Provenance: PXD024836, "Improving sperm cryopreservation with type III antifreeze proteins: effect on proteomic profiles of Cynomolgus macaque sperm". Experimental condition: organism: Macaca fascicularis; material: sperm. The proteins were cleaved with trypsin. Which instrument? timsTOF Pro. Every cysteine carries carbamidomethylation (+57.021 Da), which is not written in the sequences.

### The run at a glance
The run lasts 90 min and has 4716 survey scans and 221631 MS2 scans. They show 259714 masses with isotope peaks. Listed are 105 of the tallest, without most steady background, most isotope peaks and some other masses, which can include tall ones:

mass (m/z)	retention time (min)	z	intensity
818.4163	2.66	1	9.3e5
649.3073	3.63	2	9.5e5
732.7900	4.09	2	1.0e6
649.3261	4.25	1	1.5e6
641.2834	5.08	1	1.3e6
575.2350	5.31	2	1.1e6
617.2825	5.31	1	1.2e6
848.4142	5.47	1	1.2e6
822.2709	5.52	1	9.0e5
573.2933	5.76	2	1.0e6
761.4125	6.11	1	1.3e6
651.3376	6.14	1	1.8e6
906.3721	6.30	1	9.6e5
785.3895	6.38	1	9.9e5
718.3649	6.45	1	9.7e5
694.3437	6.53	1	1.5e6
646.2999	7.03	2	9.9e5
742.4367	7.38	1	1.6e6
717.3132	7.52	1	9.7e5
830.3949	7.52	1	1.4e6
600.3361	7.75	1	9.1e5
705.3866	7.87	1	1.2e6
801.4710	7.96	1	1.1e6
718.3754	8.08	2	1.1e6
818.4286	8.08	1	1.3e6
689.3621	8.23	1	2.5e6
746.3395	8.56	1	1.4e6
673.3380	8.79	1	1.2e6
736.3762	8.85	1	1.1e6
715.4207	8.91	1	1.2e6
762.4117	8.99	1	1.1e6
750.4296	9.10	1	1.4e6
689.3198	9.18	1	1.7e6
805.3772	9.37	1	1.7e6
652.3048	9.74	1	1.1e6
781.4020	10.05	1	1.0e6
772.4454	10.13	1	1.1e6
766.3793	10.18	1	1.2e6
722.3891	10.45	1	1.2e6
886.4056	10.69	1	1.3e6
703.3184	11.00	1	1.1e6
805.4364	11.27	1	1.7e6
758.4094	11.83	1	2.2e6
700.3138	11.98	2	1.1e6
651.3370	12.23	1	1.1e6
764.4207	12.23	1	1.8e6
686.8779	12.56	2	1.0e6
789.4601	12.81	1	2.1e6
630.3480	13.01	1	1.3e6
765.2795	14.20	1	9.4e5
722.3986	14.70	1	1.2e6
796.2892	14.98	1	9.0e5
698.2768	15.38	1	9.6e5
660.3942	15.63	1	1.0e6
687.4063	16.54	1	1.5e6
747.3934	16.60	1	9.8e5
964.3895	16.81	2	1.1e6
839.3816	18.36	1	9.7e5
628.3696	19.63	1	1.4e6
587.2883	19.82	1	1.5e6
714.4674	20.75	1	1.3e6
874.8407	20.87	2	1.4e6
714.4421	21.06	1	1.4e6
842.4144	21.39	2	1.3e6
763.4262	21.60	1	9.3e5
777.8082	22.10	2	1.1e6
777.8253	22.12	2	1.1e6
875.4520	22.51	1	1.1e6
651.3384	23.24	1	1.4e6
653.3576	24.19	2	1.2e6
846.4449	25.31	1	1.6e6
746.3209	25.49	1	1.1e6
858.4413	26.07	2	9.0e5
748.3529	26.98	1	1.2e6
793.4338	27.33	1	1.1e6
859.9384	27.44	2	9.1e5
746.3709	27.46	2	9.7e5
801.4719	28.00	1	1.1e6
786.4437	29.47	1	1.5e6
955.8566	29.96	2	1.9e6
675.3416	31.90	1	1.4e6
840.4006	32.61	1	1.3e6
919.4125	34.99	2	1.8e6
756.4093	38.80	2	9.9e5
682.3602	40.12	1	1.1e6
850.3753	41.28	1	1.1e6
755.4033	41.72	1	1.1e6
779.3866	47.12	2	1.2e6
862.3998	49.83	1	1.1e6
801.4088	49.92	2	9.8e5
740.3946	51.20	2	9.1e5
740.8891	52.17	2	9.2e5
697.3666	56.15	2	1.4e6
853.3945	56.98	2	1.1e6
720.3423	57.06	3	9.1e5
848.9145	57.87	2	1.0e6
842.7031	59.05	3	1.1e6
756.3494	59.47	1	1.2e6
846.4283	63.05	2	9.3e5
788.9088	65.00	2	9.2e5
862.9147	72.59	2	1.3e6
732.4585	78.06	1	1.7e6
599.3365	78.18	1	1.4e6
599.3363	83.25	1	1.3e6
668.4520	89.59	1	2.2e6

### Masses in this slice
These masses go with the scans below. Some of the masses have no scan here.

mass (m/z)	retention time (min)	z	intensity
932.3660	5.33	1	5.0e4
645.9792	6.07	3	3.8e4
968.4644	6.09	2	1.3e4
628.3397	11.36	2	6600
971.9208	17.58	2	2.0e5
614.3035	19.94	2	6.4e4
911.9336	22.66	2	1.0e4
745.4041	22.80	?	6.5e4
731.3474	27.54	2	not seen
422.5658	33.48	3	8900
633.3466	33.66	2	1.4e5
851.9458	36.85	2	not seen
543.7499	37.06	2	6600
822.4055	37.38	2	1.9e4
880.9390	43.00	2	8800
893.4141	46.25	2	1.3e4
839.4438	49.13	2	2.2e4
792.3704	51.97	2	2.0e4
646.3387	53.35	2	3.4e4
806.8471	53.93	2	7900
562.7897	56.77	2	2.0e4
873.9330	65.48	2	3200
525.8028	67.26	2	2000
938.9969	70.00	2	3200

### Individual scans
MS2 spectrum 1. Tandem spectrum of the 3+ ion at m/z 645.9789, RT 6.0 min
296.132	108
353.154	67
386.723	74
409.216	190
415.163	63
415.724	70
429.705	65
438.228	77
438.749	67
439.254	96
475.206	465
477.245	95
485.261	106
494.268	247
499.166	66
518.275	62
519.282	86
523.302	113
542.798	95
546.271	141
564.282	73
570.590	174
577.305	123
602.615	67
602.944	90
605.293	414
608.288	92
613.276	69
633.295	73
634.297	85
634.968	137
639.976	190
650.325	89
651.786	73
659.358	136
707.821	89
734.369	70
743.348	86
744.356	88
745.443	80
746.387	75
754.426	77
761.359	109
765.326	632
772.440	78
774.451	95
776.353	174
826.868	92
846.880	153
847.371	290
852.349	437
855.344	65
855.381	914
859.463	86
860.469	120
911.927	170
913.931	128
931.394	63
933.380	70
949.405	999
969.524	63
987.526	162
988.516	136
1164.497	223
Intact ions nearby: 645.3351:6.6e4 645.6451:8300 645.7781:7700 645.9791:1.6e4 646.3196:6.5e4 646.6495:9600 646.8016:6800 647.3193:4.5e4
Peaks accounted for: 605.293 y5, 765.326 y6 +C, 852.349 y7 +S, 949.405 y8 +P, 475.206 y8 2+, 1164.497 y10 +SQ, 707.821 y12 2+ +LH, 776.353 y13 2+ +H, 826.868 y14 2+ +T, 855.381 y15 2+ +G, 570.590 y15 3+, 911.927 y16 2+ +L, 608.288 y16 3+, 772.440 b7, 386.723 b7 2+, 859.463 b8 +S, 987.526 b9 +Q, 494.268 b9 2+, 542.798 b10 2+ +P, 931.394 y8-H2O, 846.880 y15-NH3 2+, 754.426 b7-H2O, 969.524 b9-H2O, 485.261 b9-H2O 2+, 577.305 b11-H2O 2+, 639.976 p-H2O 3+, 296.132 int. GTH, 353.154 int. HSQ, 409.216 int. LGTH
Peptide: LLGTHLHSQPSCSQQSR
Confidence: very strong

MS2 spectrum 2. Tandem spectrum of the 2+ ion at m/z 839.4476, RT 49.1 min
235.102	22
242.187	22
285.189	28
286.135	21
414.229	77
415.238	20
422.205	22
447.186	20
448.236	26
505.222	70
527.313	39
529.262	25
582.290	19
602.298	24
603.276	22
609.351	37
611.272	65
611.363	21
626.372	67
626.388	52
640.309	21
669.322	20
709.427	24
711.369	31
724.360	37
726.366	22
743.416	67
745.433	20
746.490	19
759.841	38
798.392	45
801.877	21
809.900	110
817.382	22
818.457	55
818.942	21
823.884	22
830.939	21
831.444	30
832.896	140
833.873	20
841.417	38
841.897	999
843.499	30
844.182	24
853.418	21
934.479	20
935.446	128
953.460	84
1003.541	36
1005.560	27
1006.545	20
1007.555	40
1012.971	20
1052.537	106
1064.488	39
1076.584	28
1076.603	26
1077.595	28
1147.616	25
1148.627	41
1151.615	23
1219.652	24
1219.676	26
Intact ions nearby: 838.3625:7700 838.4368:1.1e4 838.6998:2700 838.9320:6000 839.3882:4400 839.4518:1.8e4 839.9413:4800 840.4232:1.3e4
Peaks accounted for: 611.272 y5, 724.360 y6 +L, 953.460 y8 +TQ, 1052.537 y9 +V, 1151.615 y10 +V, 285.189 b2 +IK[Carbamyl], 414.229 b3 +E, 527.313 b4 +L, 626.388 b5 +V, 935.446 y8-H2O, 609.351 b5-NH3, 830.939 p-NH3 2+, 831.444 p-NH3 2+ iso1
Peptide: IK[Carbamyl]ELVVTQLGYDTR
Confidence: moderate
Other contenders: [Carbamyl]-IKELVVTQLGYDTR - very weak
Same sequence; the site is what is uncertain.

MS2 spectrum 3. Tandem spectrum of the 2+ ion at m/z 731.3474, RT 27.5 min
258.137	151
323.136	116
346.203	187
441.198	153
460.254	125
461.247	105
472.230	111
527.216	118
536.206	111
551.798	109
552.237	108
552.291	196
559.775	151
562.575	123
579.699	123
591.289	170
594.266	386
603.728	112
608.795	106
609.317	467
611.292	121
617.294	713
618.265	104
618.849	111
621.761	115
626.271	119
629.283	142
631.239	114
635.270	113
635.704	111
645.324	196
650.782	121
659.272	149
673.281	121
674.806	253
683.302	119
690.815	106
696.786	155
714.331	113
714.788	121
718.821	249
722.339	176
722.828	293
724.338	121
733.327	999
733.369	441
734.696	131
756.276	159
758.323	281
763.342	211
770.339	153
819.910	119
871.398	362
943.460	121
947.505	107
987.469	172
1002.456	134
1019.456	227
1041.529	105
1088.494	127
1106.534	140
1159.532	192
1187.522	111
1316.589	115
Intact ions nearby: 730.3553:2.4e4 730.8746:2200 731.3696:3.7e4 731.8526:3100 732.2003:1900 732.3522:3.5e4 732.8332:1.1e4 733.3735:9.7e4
Peaks accounted for: 346.203 y3 +AQK, 460.254 y4 +N, 591.289 y5 +M, 551.798 y9 2+, 609.317 y10 2+ +D, 629.283 b5, 758.323 b6 +E, 871.398 b7 +L, 1002.456 b8 +M, 1187.522 b10 +NA, 594.266 b10 2+, 258.137 y2-NH3, 1159.532 a10, 722.339 p-H2O 2+, 722.828 p-NH3 2+
Peptide: EDDRIELMNAQK
Confidence: very strong

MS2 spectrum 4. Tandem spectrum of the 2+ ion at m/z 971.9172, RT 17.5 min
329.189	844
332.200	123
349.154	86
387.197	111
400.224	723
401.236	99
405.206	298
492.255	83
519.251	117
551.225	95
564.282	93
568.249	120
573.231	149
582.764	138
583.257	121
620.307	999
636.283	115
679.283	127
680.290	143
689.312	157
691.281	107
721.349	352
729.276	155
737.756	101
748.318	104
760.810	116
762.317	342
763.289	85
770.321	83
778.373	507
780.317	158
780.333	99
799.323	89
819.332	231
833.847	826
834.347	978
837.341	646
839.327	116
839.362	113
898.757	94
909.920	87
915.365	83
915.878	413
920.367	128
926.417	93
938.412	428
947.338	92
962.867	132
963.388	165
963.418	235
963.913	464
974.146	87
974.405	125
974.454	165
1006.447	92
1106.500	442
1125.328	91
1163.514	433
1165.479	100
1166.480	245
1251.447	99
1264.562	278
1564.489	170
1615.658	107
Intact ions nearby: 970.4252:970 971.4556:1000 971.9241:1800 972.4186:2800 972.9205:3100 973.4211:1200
Peaks accounted for: 329.189 y3 +PGR, 400.224 y4 +A, 620.307 y6 +GY, 721.349 y7 +T, 778.373 y8 +G, 938.412 y9 +C, 1106.500 y11 +PA, 1163.514 y12 +G, 1264.562 y13 +T, 833.847 y17 2+, 915.365 y18 2+ +Y, 405.206 b3 +LYQ, 519.251 b5 +GG, 679.283 b6 +C, 780.333 b7 +T, 837.341 b8 +G, 1165.479 b11 +PAC, 760.810 y16-H2O 2+, 387.197 b3-H2O, 762.317 b7-H2O, 763.289 b7-NH3, 819.332 b8-H2O, 963.418 p-NH3 2+, 834.347 y17 2+ iso1, 963.913 p-NH3 2+ iso1
Peptide: LYQGGCTGPACGTGYAPGR
Confidence: very strong

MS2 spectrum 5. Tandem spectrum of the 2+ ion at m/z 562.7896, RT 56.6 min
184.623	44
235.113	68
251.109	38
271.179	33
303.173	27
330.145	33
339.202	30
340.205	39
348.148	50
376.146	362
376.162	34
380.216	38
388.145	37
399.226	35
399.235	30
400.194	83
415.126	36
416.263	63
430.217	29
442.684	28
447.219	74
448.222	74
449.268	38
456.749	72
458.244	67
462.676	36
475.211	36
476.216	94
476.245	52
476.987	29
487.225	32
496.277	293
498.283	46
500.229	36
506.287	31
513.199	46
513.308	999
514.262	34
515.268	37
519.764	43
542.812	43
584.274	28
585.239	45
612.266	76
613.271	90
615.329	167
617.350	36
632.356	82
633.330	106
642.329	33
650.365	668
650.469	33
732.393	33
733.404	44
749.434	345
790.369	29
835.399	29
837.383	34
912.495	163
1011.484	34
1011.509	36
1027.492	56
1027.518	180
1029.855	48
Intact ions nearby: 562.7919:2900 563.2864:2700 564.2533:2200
Peaks accounted for: 416.263 y3 +QLR, 513.308 y4 +P, 650.365 y5 +H, 749.434 y6 +V, 912.495 y7 +Y, 456.749 y7 2+, 1027.518 y8 +D, 514.262 y8 2+, 376.146 b3 +PDY, 475.211 b4 +V, 612.266 b5 +H, 837.383 b7 +PQ, 399.235 y3-NH3, 496.277 y4-NH3, 633.330 y5-NH3, 348.148 a3, 447.219 a4, 584.274 a5, 400.194 int. YVH
Peptide: PDYVHPQLR
Confidence: very strong

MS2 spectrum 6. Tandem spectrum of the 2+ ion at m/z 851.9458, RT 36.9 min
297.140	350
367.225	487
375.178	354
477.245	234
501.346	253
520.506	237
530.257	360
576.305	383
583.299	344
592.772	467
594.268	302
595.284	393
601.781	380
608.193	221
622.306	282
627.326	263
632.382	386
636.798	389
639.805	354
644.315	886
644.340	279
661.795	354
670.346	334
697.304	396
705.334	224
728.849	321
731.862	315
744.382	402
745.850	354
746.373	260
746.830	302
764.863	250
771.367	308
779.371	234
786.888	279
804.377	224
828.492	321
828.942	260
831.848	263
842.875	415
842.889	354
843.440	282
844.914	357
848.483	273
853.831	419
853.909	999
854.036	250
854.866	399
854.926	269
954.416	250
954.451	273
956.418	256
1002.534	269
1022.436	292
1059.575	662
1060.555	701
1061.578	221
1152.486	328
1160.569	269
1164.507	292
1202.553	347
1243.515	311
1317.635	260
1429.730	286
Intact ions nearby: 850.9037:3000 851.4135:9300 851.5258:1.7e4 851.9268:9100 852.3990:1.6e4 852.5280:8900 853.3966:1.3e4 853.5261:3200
Peaks accounted for: 501.346 y4, 848.483 y7 +AFE, 1059.575 y9 +PN, 644.315 b6, 1202.553 b11, 601.781 b11 2+, 622.306 y11-H2O 2+, 779.371 y14-NH3 2+, 592.772 b11-H2O 2+, 843.440 p-NH3 2+
Peptide: KLEASDPNAFELIQK
Confidence: weak

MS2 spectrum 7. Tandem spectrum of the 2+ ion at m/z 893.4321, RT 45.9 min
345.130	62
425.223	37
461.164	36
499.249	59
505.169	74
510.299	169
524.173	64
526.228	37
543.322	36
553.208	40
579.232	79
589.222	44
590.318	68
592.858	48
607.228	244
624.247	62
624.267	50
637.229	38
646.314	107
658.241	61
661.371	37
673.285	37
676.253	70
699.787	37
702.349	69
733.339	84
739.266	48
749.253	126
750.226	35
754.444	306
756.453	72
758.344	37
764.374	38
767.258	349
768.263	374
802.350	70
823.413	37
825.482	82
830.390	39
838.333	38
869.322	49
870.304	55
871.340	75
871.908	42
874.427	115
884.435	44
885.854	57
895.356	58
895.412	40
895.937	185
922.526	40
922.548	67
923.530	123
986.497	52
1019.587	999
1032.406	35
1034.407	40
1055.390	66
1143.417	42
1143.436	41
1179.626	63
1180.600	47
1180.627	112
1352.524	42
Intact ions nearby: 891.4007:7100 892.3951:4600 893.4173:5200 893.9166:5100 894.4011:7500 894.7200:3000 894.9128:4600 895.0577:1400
Peaks accounted for: 754.444 y7, 825.482 y8 +A, 922.548 y9 +P, 1019.587 y10 +P, 510.299 y10 2+, 1179.626 y11 +C, 590.318 y11 2+, 345.130 b3 +SQE, 607.228 b5 +DF, 767.258 b6 +C, 1032.406 b9 +PPA, 589.222 b5-H2O, 749.253 b6-H2O, 750.226 b6-NH3, 579.232 a5, 739.266 a6, 884.435 p-H2O 2+
Peptide: SQEDFCPPAPNLALAR
Confidence: strong
Probably mixed in: LDVGNFSWGSECCTR/2 at m/z 894.37, with 499.249 b5, 646.314 b6, 733.339 b7, 869.322 y7, 1055.390 y8

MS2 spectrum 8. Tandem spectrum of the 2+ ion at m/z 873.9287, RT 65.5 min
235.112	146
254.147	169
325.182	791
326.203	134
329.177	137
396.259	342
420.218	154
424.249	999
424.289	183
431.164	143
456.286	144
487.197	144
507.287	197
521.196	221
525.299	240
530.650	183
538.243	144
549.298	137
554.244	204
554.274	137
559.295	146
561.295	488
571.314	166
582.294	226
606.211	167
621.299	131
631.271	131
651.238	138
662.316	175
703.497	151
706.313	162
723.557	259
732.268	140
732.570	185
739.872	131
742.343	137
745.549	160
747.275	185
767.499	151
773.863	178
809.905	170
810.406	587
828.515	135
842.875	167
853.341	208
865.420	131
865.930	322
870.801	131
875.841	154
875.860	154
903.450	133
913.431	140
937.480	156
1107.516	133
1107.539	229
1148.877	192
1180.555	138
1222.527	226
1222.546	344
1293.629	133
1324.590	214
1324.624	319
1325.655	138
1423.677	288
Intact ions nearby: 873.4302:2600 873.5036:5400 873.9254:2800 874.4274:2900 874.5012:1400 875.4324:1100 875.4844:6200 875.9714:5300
Peaks accounted for: -
Peptide: none found

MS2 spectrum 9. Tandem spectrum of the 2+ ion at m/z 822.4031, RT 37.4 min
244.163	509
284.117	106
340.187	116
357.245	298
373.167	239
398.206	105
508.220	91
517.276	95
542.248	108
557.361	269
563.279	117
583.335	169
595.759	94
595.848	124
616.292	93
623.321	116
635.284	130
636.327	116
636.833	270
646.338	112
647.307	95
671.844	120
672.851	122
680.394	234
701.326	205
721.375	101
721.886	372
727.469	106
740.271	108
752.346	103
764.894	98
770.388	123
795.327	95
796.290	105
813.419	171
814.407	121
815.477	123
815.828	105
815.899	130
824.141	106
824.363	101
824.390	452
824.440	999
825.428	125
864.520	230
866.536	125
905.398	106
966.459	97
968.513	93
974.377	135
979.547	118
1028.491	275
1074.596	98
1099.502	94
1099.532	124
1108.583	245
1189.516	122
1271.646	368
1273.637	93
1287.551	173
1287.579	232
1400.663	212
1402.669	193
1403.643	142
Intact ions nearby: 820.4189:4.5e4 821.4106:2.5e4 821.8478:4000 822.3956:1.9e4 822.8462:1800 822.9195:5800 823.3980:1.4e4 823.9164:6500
Peaks accounted for: 244.163 y2 +PK, 357.245 y3 +L, 557.361 y5 +TV, 727.469 y7 +GI, 864.520 y8 +H, 979.547 y9 +D, 1108.583 y10 +E, 1271.646 y11 +Y, 636.327 y11 2+, 671.844 y12 2+ +A, 721.375 y13 2+ +V, 764.894 y14 2+ +S, 373.167 b4, 974.377 b9, 1287.579 b12 +ITV, 1400.663 b13 +L, 284.117 b3-H2O, 635.284 b12-H2O 2+
Peptide: DSVAYEDHGITVLPK
Confidence: very strong

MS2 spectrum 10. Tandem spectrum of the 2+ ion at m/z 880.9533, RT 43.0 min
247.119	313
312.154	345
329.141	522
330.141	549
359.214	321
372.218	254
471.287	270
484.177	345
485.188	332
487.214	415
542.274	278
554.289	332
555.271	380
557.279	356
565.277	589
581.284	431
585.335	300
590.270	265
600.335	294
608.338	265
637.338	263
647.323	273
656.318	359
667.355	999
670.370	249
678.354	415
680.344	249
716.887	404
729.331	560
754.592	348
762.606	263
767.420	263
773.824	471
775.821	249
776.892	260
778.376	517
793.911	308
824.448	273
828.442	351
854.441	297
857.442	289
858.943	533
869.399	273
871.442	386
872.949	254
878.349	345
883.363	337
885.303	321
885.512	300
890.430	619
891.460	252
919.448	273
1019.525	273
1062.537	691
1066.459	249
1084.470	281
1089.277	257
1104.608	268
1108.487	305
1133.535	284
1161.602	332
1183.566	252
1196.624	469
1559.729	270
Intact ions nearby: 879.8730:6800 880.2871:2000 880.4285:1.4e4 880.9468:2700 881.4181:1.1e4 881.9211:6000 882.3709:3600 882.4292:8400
Peaks accounted for: 555.271 y5, 656.318 y6 +T, 542.274 y10 2+, 1196.624 y11 +L, 667.355 y12 2+ +H, 716.887 y13 2+ +V, 329.141 b3 +DNV, 565.277 b5 +VH, 678.354 b6 +L
Peptide: DNVVHLNSLITSGYTK
Confidence: strong

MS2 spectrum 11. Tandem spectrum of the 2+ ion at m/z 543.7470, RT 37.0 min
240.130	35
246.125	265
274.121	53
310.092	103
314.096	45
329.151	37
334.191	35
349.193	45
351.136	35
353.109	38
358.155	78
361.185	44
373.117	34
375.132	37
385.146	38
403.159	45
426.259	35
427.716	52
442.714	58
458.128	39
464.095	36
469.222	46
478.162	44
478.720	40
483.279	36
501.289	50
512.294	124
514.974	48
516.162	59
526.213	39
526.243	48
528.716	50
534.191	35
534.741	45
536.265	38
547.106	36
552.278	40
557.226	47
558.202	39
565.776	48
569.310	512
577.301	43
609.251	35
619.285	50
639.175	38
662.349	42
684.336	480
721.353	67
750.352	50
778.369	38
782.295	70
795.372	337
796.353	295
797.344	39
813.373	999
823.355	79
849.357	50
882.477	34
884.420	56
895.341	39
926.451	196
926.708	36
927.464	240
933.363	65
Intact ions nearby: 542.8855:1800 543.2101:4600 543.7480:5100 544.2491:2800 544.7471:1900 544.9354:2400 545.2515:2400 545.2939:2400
Peaks accounted for: 512.294 y4, 569.310 y5 +G, 684.336 y6 +D, 813.373 y7 +E, 926.451 y8 +I, 274.121 b2 +CI, 403.159 b3 +E, 552.278 y5-NH3, 795.372 y7-H2O, 796.353 y7-NH3, 385.146 b3-H2O, 246.125 a2, 534.741 p-H2O 2+, 358.155 int. IED
Peptide: CIEDGSIHR
Confidence: very strong

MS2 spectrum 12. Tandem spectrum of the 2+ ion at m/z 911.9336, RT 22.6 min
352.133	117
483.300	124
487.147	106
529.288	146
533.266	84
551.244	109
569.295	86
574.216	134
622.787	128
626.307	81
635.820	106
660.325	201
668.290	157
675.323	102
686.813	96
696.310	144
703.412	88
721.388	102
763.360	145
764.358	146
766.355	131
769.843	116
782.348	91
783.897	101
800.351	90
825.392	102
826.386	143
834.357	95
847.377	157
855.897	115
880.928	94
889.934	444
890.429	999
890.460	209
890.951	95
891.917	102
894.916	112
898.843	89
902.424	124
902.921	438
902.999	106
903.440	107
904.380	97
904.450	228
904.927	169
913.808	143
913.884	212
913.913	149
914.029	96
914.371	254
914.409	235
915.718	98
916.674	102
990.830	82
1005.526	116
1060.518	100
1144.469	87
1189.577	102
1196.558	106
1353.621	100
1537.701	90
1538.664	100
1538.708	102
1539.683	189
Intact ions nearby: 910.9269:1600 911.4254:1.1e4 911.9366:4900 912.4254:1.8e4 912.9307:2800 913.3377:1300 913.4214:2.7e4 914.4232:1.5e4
Peaks accounted for: -
Peptide: unknown

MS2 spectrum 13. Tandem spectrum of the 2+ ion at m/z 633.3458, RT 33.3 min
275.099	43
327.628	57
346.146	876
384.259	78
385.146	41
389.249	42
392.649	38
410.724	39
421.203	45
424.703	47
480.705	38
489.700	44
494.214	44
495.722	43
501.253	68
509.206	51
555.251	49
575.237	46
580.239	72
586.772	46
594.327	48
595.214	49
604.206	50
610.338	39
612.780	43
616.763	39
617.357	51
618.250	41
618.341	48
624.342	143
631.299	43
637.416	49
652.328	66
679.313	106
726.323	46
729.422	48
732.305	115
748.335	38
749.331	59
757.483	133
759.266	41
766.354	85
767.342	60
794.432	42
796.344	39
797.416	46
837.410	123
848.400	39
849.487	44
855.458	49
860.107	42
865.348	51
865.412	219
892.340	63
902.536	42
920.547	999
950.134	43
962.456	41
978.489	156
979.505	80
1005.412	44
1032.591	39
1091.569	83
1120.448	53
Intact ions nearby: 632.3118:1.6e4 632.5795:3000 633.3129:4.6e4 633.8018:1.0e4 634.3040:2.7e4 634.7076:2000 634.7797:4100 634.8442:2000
Peaks accounted for: 757.483 y7, 920.547 y8 +Y, 346.146 b3 +HPE[Dehydrated], 509.206 b4 +Y, 580.239 b5 +A, 679.313 b6 +V, 766.354 b7 +S, 865.412 b8 +V, 978.489 b9 +L, 1091.569 b10 +L, 384.259 y3-NH3, 902.536 y8-H2O, 748.335 b7-H2O, 837.410 a8, 624.342 p-H2O 2+, 275.099 int. E[Dehydrated]Y, 421.203 int. YAVS
Peptide: HPE[Dehydrated]YAVSVLLR
Confidence: strong

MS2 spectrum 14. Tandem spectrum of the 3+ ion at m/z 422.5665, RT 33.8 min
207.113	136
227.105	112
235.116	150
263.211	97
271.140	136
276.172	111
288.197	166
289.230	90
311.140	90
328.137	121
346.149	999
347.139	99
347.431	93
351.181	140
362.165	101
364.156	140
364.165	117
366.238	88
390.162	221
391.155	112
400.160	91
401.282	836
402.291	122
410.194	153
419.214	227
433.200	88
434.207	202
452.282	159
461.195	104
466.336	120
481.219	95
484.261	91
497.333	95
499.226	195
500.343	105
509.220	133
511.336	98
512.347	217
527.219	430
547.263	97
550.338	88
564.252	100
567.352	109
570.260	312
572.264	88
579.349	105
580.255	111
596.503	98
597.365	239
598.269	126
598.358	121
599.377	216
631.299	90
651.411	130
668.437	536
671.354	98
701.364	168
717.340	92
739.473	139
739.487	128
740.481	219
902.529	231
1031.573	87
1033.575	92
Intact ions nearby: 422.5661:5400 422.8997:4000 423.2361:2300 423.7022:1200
Peaks accounted for: 288.197 y2 +LR, 401.282 y3 +L, 500.343 y4 +V, 668.437 y6 +VS[Dehydrated], 739.487 y7 +A, 902.529 y8 +Y, 1031.573 y9 +E, 235.116 b2 +HP, 364.165 b3 +E, 527.219 b4 +Y, 433.200 b8 2+, 651.411 y6-NH3, 346.149 b3-H2O, 580.255 b5-H2O, 499.226 a4, 390.162 int. PEY, 461.195 int. PEYA
Peptide: HPEYAVS[Dehydrated]VLLR
Confidence: strong

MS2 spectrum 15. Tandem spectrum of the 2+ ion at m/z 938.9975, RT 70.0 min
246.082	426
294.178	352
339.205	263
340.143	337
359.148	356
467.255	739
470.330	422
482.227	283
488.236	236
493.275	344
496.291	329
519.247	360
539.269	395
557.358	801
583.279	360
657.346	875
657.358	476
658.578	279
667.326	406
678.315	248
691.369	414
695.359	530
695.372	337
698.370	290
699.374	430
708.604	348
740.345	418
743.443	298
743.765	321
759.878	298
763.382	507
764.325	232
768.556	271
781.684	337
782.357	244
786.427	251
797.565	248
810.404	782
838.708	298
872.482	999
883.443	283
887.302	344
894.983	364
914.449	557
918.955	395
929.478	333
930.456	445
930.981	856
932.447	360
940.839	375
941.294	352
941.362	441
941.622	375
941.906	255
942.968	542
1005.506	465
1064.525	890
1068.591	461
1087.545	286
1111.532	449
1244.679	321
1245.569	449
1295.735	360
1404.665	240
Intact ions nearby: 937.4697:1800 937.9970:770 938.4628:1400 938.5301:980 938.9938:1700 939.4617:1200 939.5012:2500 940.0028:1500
Peaks accounted for: 470.330 y4, 557.358 y5 +S, 743.443 y6 +W, 872.482 y7 +E, 1068.591 y9 +PV, 1295.735 y11 +IN, 339.205 b3 +PQL, 467.255 b4 +Q, 695.372 b6 +DI
Peptide: PQLQDINPVEWSPILK
Confidence: very strong

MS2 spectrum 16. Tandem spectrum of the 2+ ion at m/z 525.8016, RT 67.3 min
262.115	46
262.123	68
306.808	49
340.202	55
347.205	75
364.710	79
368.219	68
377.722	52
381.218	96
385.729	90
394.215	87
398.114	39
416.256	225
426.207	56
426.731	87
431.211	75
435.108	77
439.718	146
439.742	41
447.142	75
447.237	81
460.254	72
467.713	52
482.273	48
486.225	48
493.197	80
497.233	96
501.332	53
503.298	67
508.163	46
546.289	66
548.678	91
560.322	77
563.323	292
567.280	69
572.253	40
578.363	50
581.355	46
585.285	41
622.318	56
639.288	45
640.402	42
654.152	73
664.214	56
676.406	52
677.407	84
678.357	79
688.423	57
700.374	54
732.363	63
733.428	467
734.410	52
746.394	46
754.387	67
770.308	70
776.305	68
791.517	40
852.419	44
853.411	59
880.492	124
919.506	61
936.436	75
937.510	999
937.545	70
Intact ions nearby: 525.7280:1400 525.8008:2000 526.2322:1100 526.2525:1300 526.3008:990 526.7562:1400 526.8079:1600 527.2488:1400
Peaks accounted for: 416.256 y3 +QIR, 563.323 y4 +F, 676.406 y5 +L, 733.428 y6 +G, 880.492 y7 +F, 937.510 y8 +G, 262.115 int. GFG
Peptide: IGFGLFQIR
Confidence: very strong

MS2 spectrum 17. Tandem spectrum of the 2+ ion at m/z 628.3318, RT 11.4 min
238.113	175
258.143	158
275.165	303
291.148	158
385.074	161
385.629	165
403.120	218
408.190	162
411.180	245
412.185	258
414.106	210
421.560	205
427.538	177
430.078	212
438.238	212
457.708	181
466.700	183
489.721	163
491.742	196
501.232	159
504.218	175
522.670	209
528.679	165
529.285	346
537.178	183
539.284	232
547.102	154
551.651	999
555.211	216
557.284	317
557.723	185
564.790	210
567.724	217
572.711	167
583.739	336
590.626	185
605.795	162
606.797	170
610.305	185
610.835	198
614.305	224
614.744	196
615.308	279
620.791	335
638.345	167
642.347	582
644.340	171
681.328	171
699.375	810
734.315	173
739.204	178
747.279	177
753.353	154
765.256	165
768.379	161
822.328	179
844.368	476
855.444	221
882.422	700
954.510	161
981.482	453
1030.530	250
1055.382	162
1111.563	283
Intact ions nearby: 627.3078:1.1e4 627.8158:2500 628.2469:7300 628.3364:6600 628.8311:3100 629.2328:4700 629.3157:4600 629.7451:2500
Peaks accounted for: 275.165 y2 +QK, 642.347 y6, 699.375 y7 +G, 557.284 b5, 614.305 b6 +G, 768.379 b8 +PG, 882.422 b9 +N, 981.482 b10 +V, 258.143 y2-NH3
Peptide: KGEELGPGNVQK
Confidence: moderate

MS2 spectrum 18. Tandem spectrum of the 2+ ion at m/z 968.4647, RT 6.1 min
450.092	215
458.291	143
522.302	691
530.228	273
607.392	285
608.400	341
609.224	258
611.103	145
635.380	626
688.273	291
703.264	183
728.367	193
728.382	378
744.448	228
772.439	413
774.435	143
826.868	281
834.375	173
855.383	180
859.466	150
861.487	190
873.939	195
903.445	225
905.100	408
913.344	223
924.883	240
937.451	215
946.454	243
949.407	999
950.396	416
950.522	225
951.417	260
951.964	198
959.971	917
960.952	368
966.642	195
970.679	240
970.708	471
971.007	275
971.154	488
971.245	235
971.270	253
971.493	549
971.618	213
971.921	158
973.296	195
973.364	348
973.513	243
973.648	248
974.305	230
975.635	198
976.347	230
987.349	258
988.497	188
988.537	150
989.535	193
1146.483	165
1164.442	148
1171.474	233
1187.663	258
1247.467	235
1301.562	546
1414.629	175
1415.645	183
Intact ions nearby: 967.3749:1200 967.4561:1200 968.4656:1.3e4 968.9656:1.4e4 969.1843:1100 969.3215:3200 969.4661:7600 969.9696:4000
The same neutral mass as scan 1, in a different charge state and at about the same time. The peaks in common include that scan's b7, b8, y8, y14 2+ and y15 2+.
Peaks accounted for: 949.407 y8, 1301.562 y11 +HSQ, 1414.629 y12 +L, 826.868 y14 2+ +TH, 855.383 y15 2+ +G, 522.302 b5, 635.380 b6 +L, 772.439 b7 +H, 859.466 b8 +S, 530.228 y9-H2O 2+, 1146.483 y10-H2O, 744.448 a7, 959.971 p-NH3 2+
Peptide: LLGTHLHSQPSCSQQSR
Confidence: strong

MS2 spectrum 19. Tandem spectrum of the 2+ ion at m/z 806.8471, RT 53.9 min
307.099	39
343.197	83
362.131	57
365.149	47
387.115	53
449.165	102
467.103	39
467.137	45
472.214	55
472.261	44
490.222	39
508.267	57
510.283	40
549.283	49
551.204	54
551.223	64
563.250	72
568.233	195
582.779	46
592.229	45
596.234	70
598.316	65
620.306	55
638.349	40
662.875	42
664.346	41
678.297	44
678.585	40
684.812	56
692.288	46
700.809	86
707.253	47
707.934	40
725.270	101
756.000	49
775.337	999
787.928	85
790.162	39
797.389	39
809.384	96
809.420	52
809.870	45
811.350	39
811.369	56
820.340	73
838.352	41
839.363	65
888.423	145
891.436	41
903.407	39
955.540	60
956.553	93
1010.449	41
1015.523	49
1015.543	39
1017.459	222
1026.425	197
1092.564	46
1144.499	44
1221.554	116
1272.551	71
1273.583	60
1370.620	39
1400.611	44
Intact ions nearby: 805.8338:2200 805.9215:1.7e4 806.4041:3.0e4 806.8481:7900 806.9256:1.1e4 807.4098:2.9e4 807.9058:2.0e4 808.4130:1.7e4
Peaks accounted for: 678.297 y6, 775.337 y7 +P, 888.423 y8 +I, 1017.459 y9 +E, 582.779 y10 2+ +F, 1221.554 y11 +G, 684.812 y12 2+ +F, 449.165 b4, 596.234 b5 +F, 725.270 b6 +E, 838.352 b7 +I, 707.253 b6-H2O, 820.340 b7-H2O, 568.233 a5
Peptide: DEFGFEIPDTDAEK
Confidence: very strong

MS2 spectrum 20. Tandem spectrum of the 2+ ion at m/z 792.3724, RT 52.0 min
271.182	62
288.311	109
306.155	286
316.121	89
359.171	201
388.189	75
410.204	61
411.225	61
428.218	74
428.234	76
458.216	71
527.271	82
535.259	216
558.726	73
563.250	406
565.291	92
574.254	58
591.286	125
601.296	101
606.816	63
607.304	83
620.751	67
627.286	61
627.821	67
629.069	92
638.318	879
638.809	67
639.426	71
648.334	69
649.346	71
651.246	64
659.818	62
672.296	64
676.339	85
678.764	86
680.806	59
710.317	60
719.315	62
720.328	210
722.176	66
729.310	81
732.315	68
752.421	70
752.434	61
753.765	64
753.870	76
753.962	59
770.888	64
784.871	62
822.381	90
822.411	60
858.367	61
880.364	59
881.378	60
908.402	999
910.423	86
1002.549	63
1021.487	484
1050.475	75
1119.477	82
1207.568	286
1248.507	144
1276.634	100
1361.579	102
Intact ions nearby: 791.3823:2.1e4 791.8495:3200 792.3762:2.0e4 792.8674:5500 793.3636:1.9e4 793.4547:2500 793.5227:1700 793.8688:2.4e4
Peaks accounted for: 306.155 y2 +MR, 591.286 y5 +VAD, 720.328 y6 +E, 908.402 y8 +ST, 1021.487 y9 +I, 1207.568 y10 +W, 563.250 b4, 676.339 b5 +I, 574.254 y5-NH3, 710.317 y12-NH3 2+, 359.171 b3-H2O, 535.259 a4
Peptide: FTQWISTEVADMR
Confidence: very strong

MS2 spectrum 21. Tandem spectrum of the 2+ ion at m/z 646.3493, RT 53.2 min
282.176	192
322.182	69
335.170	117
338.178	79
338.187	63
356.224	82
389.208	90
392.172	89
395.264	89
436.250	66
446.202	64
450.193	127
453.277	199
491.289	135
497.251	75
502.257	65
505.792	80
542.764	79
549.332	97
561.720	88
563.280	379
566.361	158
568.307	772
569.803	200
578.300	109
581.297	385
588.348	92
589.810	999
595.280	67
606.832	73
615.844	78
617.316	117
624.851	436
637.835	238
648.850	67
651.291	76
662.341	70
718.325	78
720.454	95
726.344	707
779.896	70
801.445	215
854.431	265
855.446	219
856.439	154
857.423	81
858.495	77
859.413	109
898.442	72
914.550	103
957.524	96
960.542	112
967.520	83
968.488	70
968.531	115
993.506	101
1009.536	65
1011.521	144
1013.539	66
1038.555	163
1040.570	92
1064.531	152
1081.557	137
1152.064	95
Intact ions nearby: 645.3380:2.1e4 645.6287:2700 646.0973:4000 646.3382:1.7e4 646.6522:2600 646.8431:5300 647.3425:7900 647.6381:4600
Peaks accounted for: 335.170 y3 +MGK, 450.193 y4 +D, 563.280 y5 +L, 726.344 y6 +Y, 1081.557 y9 +ALK[Carbamyl], 589.810 y10 2+ +P, 282.176 b3 +LPA, 395.264 b4 +L, 566.361 b5 +K[Carbamyl], 957.524 b8 +YLD, 993.506 y8-NH3, 497.251 y8-NH3 2+, 1064.531 y9-NH3, 581.297 y10-NH3 2+, 549.332 b5-NH3, 637.835 p-NH3 2+, 356.224 int. ALK[Carbamyl], 453.277 int. PALK[Carbamyl]
Peptide: LPALK[Carbamyl]YLDMGK
Confidence: moderate
Other contenders: [Carbamyl]-LPALKYLDMGK - very weak
Same sequence; the site is what is uncertain.

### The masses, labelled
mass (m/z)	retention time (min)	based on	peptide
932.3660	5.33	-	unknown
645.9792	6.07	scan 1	LLGTHLHSQPSCSQQSR
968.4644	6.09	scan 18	LLGTHLHSQPSCSQQSR
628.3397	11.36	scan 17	KGEELGPGNVQK (uncertain)
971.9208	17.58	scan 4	LYQGGCTGPACGTGYAPGR
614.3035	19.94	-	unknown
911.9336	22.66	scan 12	unknown
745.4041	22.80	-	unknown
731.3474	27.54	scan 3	EDDRIELMNAQK
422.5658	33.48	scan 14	HPEYAVS[Dehydrated]VLLR
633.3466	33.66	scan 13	HPE[Dehydrated]YAVSVLLR
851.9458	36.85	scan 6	KLEASDPNAFELIQK (uncertain)
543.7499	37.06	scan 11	CIEDGSIHR
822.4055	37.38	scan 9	DSVAYEDHGITVLPK
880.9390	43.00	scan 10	DNVVHLNSLITSGYTK
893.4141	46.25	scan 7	SQEDFCPPAPNLALAR
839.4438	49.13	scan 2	IK[Carbamyl]ELVVTQLGYDTR (site uncertain)
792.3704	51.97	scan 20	FTQWISTEVADMR
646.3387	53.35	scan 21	LPALK[Carbamyl]YLDMGK (site uncertain)
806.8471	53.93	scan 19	DEFGFEIPDTDAEK
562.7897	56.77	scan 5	PDYVHPQLR
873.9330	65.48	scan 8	unknown
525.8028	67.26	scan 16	IGFGLFQIR
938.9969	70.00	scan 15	PQLQDINPVEWSPILK